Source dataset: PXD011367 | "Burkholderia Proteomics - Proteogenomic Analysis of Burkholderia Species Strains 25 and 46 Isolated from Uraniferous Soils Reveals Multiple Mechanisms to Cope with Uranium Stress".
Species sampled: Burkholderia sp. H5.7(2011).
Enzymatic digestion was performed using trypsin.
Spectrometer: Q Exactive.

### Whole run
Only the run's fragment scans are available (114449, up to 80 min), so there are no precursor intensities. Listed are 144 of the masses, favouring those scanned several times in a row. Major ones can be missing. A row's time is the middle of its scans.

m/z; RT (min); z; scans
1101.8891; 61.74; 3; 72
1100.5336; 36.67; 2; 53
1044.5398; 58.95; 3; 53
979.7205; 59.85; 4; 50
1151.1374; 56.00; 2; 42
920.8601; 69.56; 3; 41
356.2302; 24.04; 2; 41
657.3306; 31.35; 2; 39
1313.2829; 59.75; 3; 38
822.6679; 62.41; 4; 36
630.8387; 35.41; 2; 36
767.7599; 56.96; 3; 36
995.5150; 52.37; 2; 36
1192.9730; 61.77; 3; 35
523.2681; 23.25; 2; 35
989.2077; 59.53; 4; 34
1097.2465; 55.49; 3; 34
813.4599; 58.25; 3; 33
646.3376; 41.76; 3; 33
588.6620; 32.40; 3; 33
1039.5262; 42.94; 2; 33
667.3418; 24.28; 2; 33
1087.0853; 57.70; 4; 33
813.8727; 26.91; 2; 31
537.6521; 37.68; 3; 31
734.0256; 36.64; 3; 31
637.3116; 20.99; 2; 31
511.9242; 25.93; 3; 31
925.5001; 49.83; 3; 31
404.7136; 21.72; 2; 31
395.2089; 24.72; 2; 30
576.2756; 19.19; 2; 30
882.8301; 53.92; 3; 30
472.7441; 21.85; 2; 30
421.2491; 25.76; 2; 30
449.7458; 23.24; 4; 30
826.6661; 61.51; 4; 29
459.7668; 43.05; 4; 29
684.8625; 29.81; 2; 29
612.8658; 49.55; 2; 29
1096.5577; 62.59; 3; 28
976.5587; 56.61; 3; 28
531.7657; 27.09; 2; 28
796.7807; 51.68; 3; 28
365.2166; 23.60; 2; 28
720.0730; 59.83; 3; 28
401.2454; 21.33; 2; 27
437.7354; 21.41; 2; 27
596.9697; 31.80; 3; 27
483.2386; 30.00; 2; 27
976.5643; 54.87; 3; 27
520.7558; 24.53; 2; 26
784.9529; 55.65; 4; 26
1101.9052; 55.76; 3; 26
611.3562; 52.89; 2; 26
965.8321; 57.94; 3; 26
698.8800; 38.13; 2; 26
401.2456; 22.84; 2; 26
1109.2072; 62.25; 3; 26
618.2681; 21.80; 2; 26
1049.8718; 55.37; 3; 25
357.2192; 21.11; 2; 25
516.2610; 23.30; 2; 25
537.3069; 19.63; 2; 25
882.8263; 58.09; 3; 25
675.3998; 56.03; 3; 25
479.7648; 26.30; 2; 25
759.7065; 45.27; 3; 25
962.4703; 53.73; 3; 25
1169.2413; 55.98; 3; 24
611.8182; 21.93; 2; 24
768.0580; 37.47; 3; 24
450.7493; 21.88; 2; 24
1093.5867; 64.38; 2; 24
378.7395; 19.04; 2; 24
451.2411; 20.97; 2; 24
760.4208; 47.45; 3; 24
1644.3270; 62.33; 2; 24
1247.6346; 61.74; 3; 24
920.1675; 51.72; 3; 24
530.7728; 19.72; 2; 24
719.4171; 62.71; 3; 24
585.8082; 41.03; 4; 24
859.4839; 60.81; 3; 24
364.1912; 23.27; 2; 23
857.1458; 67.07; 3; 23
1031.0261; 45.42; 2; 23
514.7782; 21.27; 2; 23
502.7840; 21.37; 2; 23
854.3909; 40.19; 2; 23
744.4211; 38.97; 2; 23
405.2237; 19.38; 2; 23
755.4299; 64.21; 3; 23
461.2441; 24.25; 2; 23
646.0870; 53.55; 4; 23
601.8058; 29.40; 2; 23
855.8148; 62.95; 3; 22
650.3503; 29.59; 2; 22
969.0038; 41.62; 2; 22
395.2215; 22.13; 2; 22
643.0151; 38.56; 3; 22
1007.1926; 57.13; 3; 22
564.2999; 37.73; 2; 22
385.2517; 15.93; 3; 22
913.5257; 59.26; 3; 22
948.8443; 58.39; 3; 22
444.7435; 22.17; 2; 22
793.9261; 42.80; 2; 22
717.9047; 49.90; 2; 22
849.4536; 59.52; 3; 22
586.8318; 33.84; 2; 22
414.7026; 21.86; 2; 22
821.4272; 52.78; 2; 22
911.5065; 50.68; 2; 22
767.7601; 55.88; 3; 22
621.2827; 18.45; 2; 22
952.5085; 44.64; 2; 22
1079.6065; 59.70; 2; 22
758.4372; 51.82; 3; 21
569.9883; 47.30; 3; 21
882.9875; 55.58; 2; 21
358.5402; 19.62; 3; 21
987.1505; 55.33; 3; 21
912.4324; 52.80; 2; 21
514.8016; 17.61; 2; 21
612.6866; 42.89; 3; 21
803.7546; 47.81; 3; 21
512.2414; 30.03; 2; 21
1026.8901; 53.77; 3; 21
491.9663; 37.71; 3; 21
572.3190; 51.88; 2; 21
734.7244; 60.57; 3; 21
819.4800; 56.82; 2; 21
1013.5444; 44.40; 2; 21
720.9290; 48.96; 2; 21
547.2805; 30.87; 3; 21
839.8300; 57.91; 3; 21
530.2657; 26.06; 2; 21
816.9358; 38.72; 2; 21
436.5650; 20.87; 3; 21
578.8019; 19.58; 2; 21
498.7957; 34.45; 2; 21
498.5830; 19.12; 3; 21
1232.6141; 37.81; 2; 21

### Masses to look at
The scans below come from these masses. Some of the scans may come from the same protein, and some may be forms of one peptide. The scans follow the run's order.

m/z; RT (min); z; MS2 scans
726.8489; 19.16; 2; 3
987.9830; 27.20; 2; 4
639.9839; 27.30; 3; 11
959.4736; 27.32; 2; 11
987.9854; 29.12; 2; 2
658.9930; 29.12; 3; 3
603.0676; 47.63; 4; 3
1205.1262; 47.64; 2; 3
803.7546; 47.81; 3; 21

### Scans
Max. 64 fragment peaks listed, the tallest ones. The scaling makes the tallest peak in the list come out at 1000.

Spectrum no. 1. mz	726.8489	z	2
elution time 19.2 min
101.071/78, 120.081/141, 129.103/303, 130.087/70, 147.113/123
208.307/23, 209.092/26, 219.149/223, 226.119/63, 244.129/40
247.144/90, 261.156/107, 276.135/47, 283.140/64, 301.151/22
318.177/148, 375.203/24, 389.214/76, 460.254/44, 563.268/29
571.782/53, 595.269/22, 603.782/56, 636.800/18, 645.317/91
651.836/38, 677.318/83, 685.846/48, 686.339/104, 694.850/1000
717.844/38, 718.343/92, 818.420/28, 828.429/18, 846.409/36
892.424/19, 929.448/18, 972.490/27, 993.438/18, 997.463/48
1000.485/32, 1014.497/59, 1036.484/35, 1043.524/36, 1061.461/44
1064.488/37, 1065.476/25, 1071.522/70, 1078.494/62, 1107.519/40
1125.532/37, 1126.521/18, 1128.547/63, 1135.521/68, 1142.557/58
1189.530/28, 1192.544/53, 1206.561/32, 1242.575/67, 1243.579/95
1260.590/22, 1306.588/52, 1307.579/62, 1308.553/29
Assigned peaks: 147.113 = y1 +K, 261.156 = y2 +N, 318.177 = y3 +G, 389.214 = y4 +A, 460.254 = y5 +A, 892.424 = y8 +REM(ox), 1078.494 = y10 +GE, 1206.561 = y11 +Q, 603.782 = y11²⁺, 677.318 = y12²⁺ +F, 247.144 = b2 +VF, 375.203 = b3 +Q, 846.409 = b7, 993.438 = b8 +M(ox), 1064.488 = b9 +A, 1135.521 = b10 +A, 1192.544 = b11 +G, 1306.588 = b12 +N, 129.103 = y1-H2O, 130.087 = y1-NH3, 244.129 = y2-NH3, 301.151 = y3-NH3, 828.429 = y8-CH4SO, 1014.497 = y10-CH4SO, 1061.461 = y10-NH3, 1142.557 = y11-CH4SO, 1189.530 = y11-NH3, 571.782 = y11-CH4SO²⁺, 595.269 = y11-NH3²⁺, 645.317 = y12-CH4SO²⁺, 929.448 = b8-CH4SO, 1000.485 = b9-CH4SO, 1071.522 = b10-CH4SO, 1128.547 = b11-CH4SO, 219.149 = a2, 818.420 = a7, 1036.484 = a9, 1107.519 = a10, 694.850 = prec-CH4SO²⁺, 717.844 = prec-H2O²⁺, 718.343 = prec-NH3²⁺, 101.071 = Imm-Q, 120.081 = Imm-F
What it could be:
  VFQGEREM(ox)AAGNK: 99%

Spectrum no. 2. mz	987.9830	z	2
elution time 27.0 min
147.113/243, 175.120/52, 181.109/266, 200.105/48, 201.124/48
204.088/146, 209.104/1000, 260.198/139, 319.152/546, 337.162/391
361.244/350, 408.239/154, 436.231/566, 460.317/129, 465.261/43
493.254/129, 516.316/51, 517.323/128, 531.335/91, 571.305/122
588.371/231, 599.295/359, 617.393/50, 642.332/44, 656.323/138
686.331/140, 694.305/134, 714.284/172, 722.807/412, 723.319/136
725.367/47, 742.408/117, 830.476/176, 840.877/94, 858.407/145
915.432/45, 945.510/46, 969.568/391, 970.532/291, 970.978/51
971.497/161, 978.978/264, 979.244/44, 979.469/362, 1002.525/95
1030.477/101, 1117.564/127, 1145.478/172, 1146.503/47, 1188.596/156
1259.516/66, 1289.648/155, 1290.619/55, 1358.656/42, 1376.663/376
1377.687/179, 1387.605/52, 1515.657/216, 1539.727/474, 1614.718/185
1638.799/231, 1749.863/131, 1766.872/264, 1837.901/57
Assigned peaks: 147.113 = y1 +K, 260.198 = y2 +I, 361.244 = y3 +T, 460.317 = y4 +V, 588.371 = y6 +GA, 830.476 = y8 +NQ, 945.510 = y9 +D, 1117.564 = y10 +D(cam), 1188.596 = y11 +A, 1289.648 = y12 +T, 1376.663 = y13 +S, 1539.727 = y14 +Y, 1638.799 = y15 +V, 1766.872 = y16 +Q, 1837.901 = y17 +A, 209.104 = b2 +HA, 337.162 = b3 +Q, 436.231 = b4 +V, 599.295 = b5 +Y, 686.331 = b6 +S, 858.407 = b8 +TA, 1030.477 = b9 +D(cam), 1145.478 = b10 +D, 1259.516 = b11 +N, 1387.605 = b12 +Q, 694.305 = b12²⁺, 722.807 = b13²⁺ +G, 1515.657 = b14 +A, 1614.718 = b15 +V, 1358.656 = y13-H2O, 1749.863 = y16-NH3, 319.152 = b3-H2O, 714.284 = b13-NH3²⁺, 181.109 = a2, 408.239 = a4, 571.305 = a5, 978.978 = prec-H2O²⁺, 979.469 = prec-NH3²⁺, 200.105 = internal AQ, 201.124 = internal VT
What it could be:
  HAQVYSTAD(cam)DNQGAVTIK: 60%
  HAQVYSTADD(cam)NQGAVTIK: 25%

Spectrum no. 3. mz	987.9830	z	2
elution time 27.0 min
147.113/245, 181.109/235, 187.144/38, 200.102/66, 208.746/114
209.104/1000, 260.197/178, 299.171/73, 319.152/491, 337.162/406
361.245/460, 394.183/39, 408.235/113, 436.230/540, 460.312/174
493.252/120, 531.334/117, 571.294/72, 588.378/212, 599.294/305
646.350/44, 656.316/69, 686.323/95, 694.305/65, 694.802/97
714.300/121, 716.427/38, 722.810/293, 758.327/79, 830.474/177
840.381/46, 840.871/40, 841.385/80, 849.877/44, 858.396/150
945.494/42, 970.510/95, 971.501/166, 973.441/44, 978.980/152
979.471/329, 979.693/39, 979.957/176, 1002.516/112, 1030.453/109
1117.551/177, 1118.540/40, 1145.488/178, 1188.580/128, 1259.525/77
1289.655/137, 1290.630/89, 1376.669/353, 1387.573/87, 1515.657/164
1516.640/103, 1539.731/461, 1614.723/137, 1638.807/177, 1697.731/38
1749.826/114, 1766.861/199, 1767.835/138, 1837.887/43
Assigned peaks: 147.113 = y1 +K, 260.197 = y2 +I, 361.245 = y3 +T, 460.312 = y4 +V, 588.378 = y6 +GA, 716.427 = y7 +Q, 830.474 = y8 +N, 1002.516 = y9 +D(cam), 1117.551 = y10 +D, 1188.580 = y11 +A, 1376.669 = y13 +ST, 1539.731 = y14 +Y, 1638.807 = y15 +V, 1766.861 = y16 +Q, 1837.887 = y17 +A, 209.104 = b2 +HA, 337.162 = b3 +Q, 436.230 = b4 +V, 599.294 = b5 +Y, 686.323 = b6 +S, 973.441 = b9 +TAD, 1145.488 = b10 +D(cam), 1259.525 = b11 +N, 694.305 = b12²⁺ +Q, 722.810 = b13²⁺ +G, 1515.657 = b14 +A, 758.327 = b14²⁺, 1614.723 = b15 +V, 493.252 = y9-NH3²⁺, 1749.826 = y16-NH3, 319.152 = b3-H2O, 841.385 = b8-NH3, 714.300 = b13-NH3²⁺, 849.877 = b16-NH3²⁺, 181.109 = a2, 408.235 = a4, 978.980 = prec-H2O²⁺, 979.471 = prec-NH3²⁺, 200.102 = internal AQ, 299.171 = internal AQV, 694.802 = b12²⁺ M+1
What it could be:
  HAQVYSTADD(cam)NQGAVTIK: 55%
  HAQVYSTAD(cam)DNQGAVTIK: 20%
  anything else: 25%

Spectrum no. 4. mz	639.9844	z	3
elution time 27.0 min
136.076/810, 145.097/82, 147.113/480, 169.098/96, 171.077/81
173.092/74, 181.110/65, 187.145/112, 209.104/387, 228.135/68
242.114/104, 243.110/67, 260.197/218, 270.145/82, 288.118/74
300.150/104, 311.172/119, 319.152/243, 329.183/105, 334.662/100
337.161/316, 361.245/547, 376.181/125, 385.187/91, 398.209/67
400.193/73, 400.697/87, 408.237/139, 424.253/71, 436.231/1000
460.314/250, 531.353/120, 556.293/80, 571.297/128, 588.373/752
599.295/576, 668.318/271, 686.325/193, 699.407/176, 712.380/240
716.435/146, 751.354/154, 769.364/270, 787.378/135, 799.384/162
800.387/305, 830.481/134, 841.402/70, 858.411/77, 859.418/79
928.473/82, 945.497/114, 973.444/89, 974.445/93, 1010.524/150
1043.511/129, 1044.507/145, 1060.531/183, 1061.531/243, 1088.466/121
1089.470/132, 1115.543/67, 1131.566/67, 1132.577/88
Assigned peaks: 147.113 = y1 +K, 260.197 = y2 +I, 361.245 = y3 +T, 460.314 = y4 +V, 531.353 = y5 +A, 588.373 = y6 +G, 716.435 = y7 +Q, 830.481 = y8 +N, 945.497 = y9 +D, 1060.531 = y10 +D, 1131.566 = y11 +A, 209.104 = b2 +HA, 337.161 = b3 +Q, 436.231 = b4 +V, 599.295 = b5 +Y, 300.150 = b5²⁺, 686.325 = b6 +S, 787.378 = b7 +T, 858.411 = b8 +A, 973.444 = b9 +D, 1088.466 = b10 +D, 699.407 = y7-NH3, 928.473 = y9-NH3, 1043.511 = y10-NH3, 319.152 = b3-H2O, 668.318 = b6-H2O, 334.662 = b6-H2O²⁺, 769.364 = b7-H2O, 385.187 = b7-H2O²⁺, 181.110 = a2, 408.237 = a4, 571.297 = a5, 145.097 = internal TA-CO, 173.092 = internal TA, 228.135 = internal QV, 243.110 = internal NQ, 288.118 = internal TAD, 329.183 = internal GAVT, 136.076 = Imm-Y, 859.418 = b8 M+1, 974.445 = b9 M+1, 1044.507 = y10-NH3 M+1, 1061.531 = y10 M+1, 1089.470 = b10 M+1, 1132.577 = y11 M+1
What it could be:
  HAQVYSTADDNQGAVTIK: 99%

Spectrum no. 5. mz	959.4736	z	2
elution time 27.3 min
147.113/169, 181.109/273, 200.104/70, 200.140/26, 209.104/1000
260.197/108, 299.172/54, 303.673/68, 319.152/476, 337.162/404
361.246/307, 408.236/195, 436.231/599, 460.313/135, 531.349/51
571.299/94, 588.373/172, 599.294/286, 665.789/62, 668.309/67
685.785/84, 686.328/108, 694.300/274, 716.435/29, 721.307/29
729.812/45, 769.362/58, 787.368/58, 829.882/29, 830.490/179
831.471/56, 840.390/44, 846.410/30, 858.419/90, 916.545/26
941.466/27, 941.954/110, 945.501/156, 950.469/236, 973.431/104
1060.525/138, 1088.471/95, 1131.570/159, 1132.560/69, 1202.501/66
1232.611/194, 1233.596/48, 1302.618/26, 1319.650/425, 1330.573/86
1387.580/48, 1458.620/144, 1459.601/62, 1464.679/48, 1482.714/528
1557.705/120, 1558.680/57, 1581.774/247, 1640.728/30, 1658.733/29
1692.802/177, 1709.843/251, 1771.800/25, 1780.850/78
Same neutral mass as scan 4, at another charge and at about the same time. Shared peaks include scan 4's y3, y4, y5, y6, y7, y9, y10 and y11.
Assigned peaks: 147.113 = y1 +K, 260.197 = y2 +I, 361.246 = y3 +T, 460.313 = y4 +V, 531.349 = y5 +A, 588.373 = y6 +G, 716.435 = y7 +Q, 945.501 = y9 +DN, 1060.525 = y10 +D, 1131.570 = y11 +A, 1232.611 = y12 +T, 1319.650 = y13 +S, 1482.714 = y14 +Y, 1581.774 = y15 +V, 1709.843 = y16 +Q, 1780.850 = y17 +A, 209.104 = b2 +HA, 337.162 = b3 +Q, 436.231 = b4 +V, 599.294 = b5 +Y, 686.328 = b6 +S, 787.368 = b7 +T, 858.419 = b8 +A, 973.431 = b9 +D, 1088.471 = b10 +D, 1202.501 = b11 +N, 1330.573 = b12 +Q, 665.789 = b12²⁺, 1387.580 = b13 +G, 694.300 = b13²⁺, 1458.620 = b14 +A, 729.812 = b14²⁺, 1557.705 = b15 +V, 1658.733 = b16 +T, 829.882 = b16²⁺, 1771.800 = b17 +I, 1302.618 = y13-NH3, 1464.679 = y14-H2O, 1692.802 = y16-NH3, 846.410 = y16-H2O²⁺, 319.152 = b3-H2O, 668.309 = b6-H2O, 769.362 = b7-H2O, 840.390 = b8-H2O, 685.785 = b13-NH3²⁺, 721.307 = b14-NH3²⁺, 1640.728 = b16-H2O, 181.109 = a2, 408.236 = a4, 571.299 = a5, 950.469 = prec-H2O²⁺, 200.104 = internal AQ, 299.172 = internal AQV
What it could be:
  HAQVYSTADDNQGAVTIK: 99%

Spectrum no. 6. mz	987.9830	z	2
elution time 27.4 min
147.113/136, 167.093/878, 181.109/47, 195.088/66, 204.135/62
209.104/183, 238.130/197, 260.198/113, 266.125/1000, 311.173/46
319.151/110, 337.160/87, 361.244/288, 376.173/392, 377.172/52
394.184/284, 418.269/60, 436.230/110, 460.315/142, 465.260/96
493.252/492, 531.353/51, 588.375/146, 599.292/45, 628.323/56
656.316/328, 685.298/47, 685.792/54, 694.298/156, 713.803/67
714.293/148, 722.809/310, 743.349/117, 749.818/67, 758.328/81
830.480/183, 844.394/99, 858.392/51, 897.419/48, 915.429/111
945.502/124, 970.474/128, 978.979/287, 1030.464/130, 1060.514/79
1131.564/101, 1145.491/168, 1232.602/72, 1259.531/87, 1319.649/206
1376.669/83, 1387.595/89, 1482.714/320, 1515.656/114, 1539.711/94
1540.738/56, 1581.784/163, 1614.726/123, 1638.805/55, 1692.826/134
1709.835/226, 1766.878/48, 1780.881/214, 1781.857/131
Compared with scan 5, this peptide measures about 57.02 Da heavier. Recurring here: that scan's y9, y11, y12, y13, y14, y15, y16 and y17. Shifted by that mass: scan 5's b2 to 266.125, b3 to 394.184, b4 to 493.252, b5 to 656.316, b6 to 743.349.
Assigned peaks: 147.113 = y1 +K, 260.198 = y2 +I, 361.244 = y3 +T, 460.315 = y4 +V, 531.353 = y5 +A, 588.375 = y6 +G, 830.480 = y8 +NQ, 945.502 = y9 +D, 1131.564 = y11 +AD, 1232.602 = y12 +T, 1319.649 = y13 +S, 1482.714 = y14 +Y, 1581.784 = y15 +V, 1709.835 = y16 +Q, 1780.881 = y17 +A, 266.125 = b2 +H(cam)A, 394.184 = b3 +Q, 493.252 = b4 +V, 656.316 = b5 +Y, 743.349 = b6 +S, 844.394 = b7 +T, 915.429 = b8 +A, 1030.464 = b9 +D, 1145.491 = b10 +D, 1259.531 = b11 +N, 1387.595 = b12 +Q, 694.298 = b12²⁺, 722.809 = b13²⁺ +G, 1515.656 = b14 +A, 758.328 = b14²⁺, 1614.726 = b15 +V, 858.392 = b16²⁺ +T, 1692.826 = y16-NH3, 376.173 = b3-H2O, 897.419 = b8-H2O, 685.298 = b12-H2O²⁺, 685.792 = b12-NH3²⁺, 713.803 = b13-H2O²⁺, 714.293 = b13-NH3²⁺, 749.818 = b14-NH3²⁺, 167.093 = a1, 238.130 = a2, 465.260 = a4, 628.323 = a5, 978.979 = prec-H2O²⁺
What it could be:
  H(cam)AQVYSTADDNQGAVTIK: 85%
  anything else: 15%

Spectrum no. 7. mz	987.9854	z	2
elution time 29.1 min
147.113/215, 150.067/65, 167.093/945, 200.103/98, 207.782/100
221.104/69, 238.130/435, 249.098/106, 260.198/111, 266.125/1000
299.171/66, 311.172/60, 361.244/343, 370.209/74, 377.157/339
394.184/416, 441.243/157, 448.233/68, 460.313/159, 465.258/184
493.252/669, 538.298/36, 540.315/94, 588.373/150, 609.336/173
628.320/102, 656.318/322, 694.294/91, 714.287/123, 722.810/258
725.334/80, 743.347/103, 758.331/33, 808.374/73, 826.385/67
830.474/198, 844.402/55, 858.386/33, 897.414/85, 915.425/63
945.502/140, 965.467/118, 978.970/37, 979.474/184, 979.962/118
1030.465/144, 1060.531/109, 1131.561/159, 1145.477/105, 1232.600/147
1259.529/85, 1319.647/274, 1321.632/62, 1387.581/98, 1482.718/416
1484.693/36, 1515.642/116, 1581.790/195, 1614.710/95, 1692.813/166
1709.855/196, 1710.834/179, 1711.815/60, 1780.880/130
The same precursor as scan 6, but 2 min later. Shared peaks include that scan's y9, y11, y12, y13, y14, y15, y16 and y17.
Assigned peaks: 147.113 = y1 +K, 260.198 = y2 +I, 361.244 = y3 +T, 460.313 = y4 +V, 588.373 = y6 +GA, 830.474 = y8 +NQ, 945.502 = y9 +D, 1060.531 = y10 +D, 1131.561 = y11 +A, 1232.600 = y12 +T, 1319.647 = y13 +S, 1482.718 = y14 +Y, 1581.790 = y15 +V, 1709.855 = y16 +Q, 1780.880 = y17 +A, 266.125 = b2 +H(cam)A, 394.184 = b3 +Q, 493.252 = b4 +V, 656.318 = b5 +Y, 743.347 = b6 +S, 844.402 = b7 +T, 915.425 = b8 +A, 1030.465 = b9 +D, 1145.477 = b10 +D, 1259.529 = b11 +N, 1387.581 = b12 +Q, 694.294 = b12²⁺, 722.810 = b13²⁺ +G, 1515.642 = b14 +A, 758.331 = b14²⁺, 1614.710 = b15 +V, 858.386 = b16²⁺ +T, 1692.813 = y16-NH3, 377.157 = b3-NH3, 725.334 = b6-H2O, 826.385 = b7-H2O, 897.414 = b8-H2O, 714.287 = b13-NH3²⁺, 167.093 = a1, 238.130 = a2, 465.258 = a4, 628.320 = a5, 978.970 = prec-H2O²⁺, 979.474 = prec-NH3²⁺, 200.103 = internal AQ, 299.171 = internal AQV
What it could be:
  H(cam)AQVYSTADDNQGAVTIK: 85%
  (cam)-HAQVYSTADDNQGAVTIK: 5%

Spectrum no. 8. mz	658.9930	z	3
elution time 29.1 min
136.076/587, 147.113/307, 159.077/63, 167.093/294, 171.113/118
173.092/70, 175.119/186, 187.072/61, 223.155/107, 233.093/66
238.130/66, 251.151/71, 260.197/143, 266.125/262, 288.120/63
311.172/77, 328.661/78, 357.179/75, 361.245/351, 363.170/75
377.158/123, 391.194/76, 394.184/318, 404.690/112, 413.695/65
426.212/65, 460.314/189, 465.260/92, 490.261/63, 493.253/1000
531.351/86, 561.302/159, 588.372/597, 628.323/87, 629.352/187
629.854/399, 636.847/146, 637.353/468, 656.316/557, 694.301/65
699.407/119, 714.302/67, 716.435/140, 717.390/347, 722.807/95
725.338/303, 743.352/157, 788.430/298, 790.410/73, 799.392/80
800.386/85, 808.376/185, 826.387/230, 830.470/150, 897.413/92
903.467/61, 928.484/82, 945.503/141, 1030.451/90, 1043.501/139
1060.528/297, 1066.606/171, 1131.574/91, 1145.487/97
Same neutral mass as scan 7, at another charge and at about the same time. The peaks in common include scan 7's y2, y3, y4, y6, y8, y9, y10 and y11.
Assigned peaks: 147.113 = y1 +K, 260.197 = y2 +I, 361.245 = y3 +T, 460.314 = y4 +V, 531.351 = y5 +A, 588.372 = y6 +G, 716.435 = y7 +Q, 830.470 = y8 +N, 945.503 = y9 +D, 1060.528 = y10 +D, 1131.574 = y11 +A, 266.125 = b2 +H(cam)A, 394.184 = b3 +Q, 493.253 = b4 +V, 656.316 = b5 +Y, 328.661 = b5²⁺, 743.352 = b6 +S, 1030.451 = b9 +TAD, 1145.487 = b10 +D, 694.301 = b12²⁺ +NQ, 722.807 = b13²⁺ +G, 699.407 = y7-NH3, 1043.501 = y10-NH3, 377.158 = b3-NH3, 725.338 = b6-H2O, 363.170 = b6-H2O²⁺, 826.387 = b7-H2O, 413.695 = b7-H2O²⁺, 714.302 = b13-NH3²⁺, 167.093 = a1, 238.130 = a2, 465.260 = a4, 628.323 = a5, 159.077 = internal AD-CO, 171.113 = internal AV, 173.092 = internal TA, 187.072 = internal AD, 288.120 = internal TAD, 136.076 = Imm-Y
What it could be:
  H(cam)AQVYSTADDNQGAVTIK: 65%
  (cam)-HAQVYSTADDNQGAVTIK: 10%
  anything else: 25%

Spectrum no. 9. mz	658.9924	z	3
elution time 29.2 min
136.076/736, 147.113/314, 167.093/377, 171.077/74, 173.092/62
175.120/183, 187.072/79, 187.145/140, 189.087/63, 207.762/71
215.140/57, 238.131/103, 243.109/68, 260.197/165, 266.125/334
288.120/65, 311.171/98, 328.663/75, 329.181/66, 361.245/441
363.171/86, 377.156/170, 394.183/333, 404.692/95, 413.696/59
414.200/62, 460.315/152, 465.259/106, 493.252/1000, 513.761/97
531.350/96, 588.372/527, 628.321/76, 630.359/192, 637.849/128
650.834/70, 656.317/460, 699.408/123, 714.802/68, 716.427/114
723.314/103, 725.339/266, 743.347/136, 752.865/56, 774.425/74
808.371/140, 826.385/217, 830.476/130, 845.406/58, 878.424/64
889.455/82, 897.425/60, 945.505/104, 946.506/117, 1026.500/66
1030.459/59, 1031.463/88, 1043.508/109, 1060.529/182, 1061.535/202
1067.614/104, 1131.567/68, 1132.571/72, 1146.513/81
Same neutral mass as scan 7, at another charge and at about the same time. The peaks in common include that scan's y2, y3, y4, y6, y8, y9, y10 and y11.
Assigned peaks: 147.113 = y1 +K, 260.197 = y2 +I, 361.245 = y3 +T, 460.315 = y4 +V, 531.350 = y5 +A, 588.372 = y6 +G, 716.427 = y7 +Q, 830.476 = y8 +N, 945.505 = y9 +D, 1060.529 = y10 +D, 1131.567 = y11 +A, 266.125 = b2 +H(cam)A, 394.183 = b3 +Q, 493.252 = b4 +V, 656.317 = b5 +Y, 328.663 = b5²⁺, 743.347 = b6 +S, 1030.459 = b9 +TAD, 699.408 = y7-NH3, 1043.508 = y10-NH3, 377.156 = b3-NH3, 725.339 = b6-H2O, 363.171 = b6-H2O²⁺, 826.385 = b7-H2O, 413.696 = b7-H2O²⁺, 897.425 = b8-H2O, 167.093 = a1, 238.131 = a2, 465.259 = a4, 628.321 = a5, 171.077 = internal ST-H2O, 173.092 = internal TA, 187.072 = internal AD, 187.145 = internal TI-CO, 189.087 = internal ST, 215.140 = internal TI, 243.109 = internal NQ, 288.120 = internal TAD, 329.181 = internal GAVT, 136.076 = Imm-Y, 414.200 = b7-H2O²⁺ M+1, 946.506 = y9 M+1, 1061.535 = y10 M+1, 1132.571 = y11 M+1
What it could be:
  H(cam)AQVYSTADDNQGAVTIK: 55%
  (cam)-HAQVYSTADDNQGAVTIK: 20%
  anything else: 25%

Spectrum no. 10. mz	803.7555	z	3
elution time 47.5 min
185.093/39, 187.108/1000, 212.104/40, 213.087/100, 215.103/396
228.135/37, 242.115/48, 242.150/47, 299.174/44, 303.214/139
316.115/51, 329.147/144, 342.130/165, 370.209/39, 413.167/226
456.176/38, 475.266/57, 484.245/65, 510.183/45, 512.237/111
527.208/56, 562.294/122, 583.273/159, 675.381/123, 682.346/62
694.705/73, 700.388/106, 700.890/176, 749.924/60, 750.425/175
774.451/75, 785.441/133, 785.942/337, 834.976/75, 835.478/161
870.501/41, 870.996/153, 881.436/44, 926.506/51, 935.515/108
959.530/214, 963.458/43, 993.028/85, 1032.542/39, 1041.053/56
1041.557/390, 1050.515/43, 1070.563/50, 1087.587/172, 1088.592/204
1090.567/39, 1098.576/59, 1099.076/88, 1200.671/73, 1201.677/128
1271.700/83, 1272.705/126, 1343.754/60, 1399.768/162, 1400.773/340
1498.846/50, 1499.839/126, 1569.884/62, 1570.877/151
Assigned peaks: 303.214 = y2 +RK, 475.266 = y4 +GD, 562.294 = y5 +S, 675.381 = y6 +L, 774.451 = y7 +V, 959.530 = y9 +GQ, 1087.587 = y10 +Q, 1200.671 = y11 +I, 1271.700 = y12 +A, 1399.768 = y14 +GA, 700.388 = y14²⁺, 1498.846 = y15 +V, 749.924 = y15²⁺, 1569.884 = y16 +A, 785.441 = y16²⁺, 834.976 = y17²⁺ +V, 870.501 = y18²⁺ +A, 1041.053 = y21²⁺ +PDE, 215.103 = b2 +DV, 329.147 = b3 +N, 1070.563 = y10-NH3, 926.506 = y19-NH3²⁺, 1032.542 = y21-NH3²⁺, 187.108 = a2, 185.093 = internal PD-CO, 212.104 = internal NP, 213.087 = internal PD, 228.135 = internal QV, 242.150 = internal IQ, 299.174 = internal IQG, 316.115 = internal DEA, 342.130 = internal PDE, 370.209 = internal AIQG, 413.167 = internal PDEA, 456.176 = internal NPDE, 512.237 = internal PDEAV, 583.273 = internal PDEAVA, 700.890 = y14²⁺ M+1, 1088.592 = y10 M+1, 1272.705 = y12 M+1
What it could be:
  DVNPDEAVAVGAAIQGQVLSGDRK: 99%

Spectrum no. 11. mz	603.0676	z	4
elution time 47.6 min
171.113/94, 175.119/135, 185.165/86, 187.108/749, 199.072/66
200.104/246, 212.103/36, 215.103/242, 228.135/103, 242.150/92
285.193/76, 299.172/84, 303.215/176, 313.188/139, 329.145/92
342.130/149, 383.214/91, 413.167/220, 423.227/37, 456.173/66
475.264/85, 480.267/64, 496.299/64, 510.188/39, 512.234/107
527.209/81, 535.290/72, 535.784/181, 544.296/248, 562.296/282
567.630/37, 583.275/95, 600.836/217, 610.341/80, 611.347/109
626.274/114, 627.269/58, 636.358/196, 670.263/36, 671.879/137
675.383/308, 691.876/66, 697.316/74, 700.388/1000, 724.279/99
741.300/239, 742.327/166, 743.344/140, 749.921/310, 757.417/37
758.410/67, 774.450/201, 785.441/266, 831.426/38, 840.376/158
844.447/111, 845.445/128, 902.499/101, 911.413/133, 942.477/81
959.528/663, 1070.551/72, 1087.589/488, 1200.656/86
The same neutral mass as scan 10, at another charge and at about the same time. Recurring here: that scan's y6, y7, y9, y10, y11, y14²⁺, y15²⁺ and y16²⁺.
Assigned peaks: 303.215 = y2 +RK, 475.264 = y4 +GD, 562.296 = y5 +S, 675.383 = y6 +L, 774.450 = y7 +V, 902.499 = y8 +Q, 959.528 = y9 +G, 480.267 = y9²⁺, 1087.589 = y10 +Q, 544.296 = y10²⁺, 1200.656 = y11 +I, 600.836 = y11²⁺, 636.358 = y12²⁺ +A, 671.879 = y13²⁺ +A, 700.388 = y14²⁺ +G, 749.921 = y15²⁺ +V, 785.441 = y16²⁺ +A, 215.103 = b2 +DV, 329.145 = b3 +N, 670.263 = b6 +PDE, 741.300 = b7 +A, 840.376 = b8 +V, 911.413 = b9 +A, 757.417 = y7-NH3, 1070.551 = y10-NH3, 535.290 = y10-H2O²⁺, 535.784 = y10-NH3²⁺, 691.876 = y14-NH3²⁺, 724.279 = b7-NH3, 187.108 = a2, 171.113 = internal AV, 200.104 = internal GAA, 212.103 = internal NP, 228.135 = internal QV, 242.150 = internal IQ, 299.172 = internal IQG, 313.188 = internal AIQ, 342.130 = internal PDE, 413.167 = internal PDEA, 456.173 = internal NPDE, 512.234 = internal PDEAV, 583.275 = internal PDEAVA
What it could be:
  DVNPDEAVAVGAAIQGQVLSGDRK: 99%

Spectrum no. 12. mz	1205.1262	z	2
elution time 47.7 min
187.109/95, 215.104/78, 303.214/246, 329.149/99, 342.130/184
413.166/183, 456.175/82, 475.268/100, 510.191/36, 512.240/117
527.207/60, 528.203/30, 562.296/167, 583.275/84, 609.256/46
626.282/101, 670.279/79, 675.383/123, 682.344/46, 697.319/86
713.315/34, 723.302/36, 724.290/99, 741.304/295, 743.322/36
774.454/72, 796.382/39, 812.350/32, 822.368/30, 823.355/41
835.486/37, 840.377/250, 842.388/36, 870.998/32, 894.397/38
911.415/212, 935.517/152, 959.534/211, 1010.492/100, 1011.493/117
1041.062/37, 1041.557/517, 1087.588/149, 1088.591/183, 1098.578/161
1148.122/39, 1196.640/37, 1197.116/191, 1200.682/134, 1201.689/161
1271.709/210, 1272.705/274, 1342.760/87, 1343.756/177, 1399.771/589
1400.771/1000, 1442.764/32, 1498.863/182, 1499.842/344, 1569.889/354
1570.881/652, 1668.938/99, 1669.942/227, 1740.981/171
Same neutral mass as scan 11, at another charge and at about the same time. Shared peaks include that scan's y2, y4, y5, y6, y7, y9, y10 and y11.
Assigned peaks: 303.214 = y2 +RK, 475.268 = y4 +GD, 562.296 = y5 +S, 675.383 = y6 +L, 774.454 = y7 +V, 959.534 = y9 +GQ, 1087.588 = y10 +Q, 1200.682 = y11 +I, 1271.709 = y12 +A, 1342.760 = y13 +A, 1399.771 = y14 +G, 1498.863 = y15 +V, 1569.889 = y16 +A, 1668.938 = y17 +V, 1041.062 = y21²⁺, 215.104 = b2 +DV, 329.149 = b3 +N, 670.279 = b6 +PDE, 741.304 = b7 +A, 840.377 = b8 +V, 911.415 = b9 +A, 1010.492 = b10 +V, 723.302 = b7-H2O, 724.290 = b7-NH3, 822.368 = b8-H2O, 823.355 = b8-NH3, 894.397 = b9-NH3, 187.109 = a2, 713.315 = a7, 1196.640 = prec-NH3²⁺, 342.130 = internal PDE, 456.175 = internal NPDE, 512.240 = internal PDEAV, 583.275 = internal PDEAVA, 1011.493 = b10 M+1, 1088.591 = y10 M+1, 1201.689 = y11 M+1, 1272.705 = y12 M+1, 1400.771 = y14 M+1, 1570.881 = y16 M+1
What it could be:
  DVNPDEAVAVGAAIQGQVLSGDRK: 99%

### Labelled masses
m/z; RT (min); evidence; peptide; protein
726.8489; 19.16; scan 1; VFQGEREM(ox)AAGNK; dnaK
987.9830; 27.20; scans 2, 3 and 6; H(cam)AQVYSTADDNQGAVTIK; dnaK
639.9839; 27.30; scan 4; HAQVYSTADDNQGAVTIK; dnaK
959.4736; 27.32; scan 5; HAQVYSTADDNQGAVTIK; dnaK
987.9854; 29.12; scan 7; H(cam)AQVYSTADDNQGAVTIK (site uncertain); dnaK
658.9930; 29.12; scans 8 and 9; H(cam)AQVYSTADDNQGAVTIK (uncertain); dnaK, if the peptide is right
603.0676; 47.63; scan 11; DVNPDEAVAVGAAIQGQVLSGDRK; dnaK
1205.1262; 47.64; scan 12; DVNPDEAVAVGAAIQGQVLSGDRK; dnaK
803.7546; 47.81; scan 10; DVNPDEAVAVGAAIQGQVLSGDRK; dnaK

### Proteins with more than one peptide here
- Scans 1, 2, 4, 5, 6, 7, 10, 11 and 12: 3 peptides of Chaperone protein DnaK (dnaK, P42373, Burkholderia cepacia). These scans cover residues 366-389 and 423-453 of its 650 residues. Scans 3, 8 and 9 may belong here too.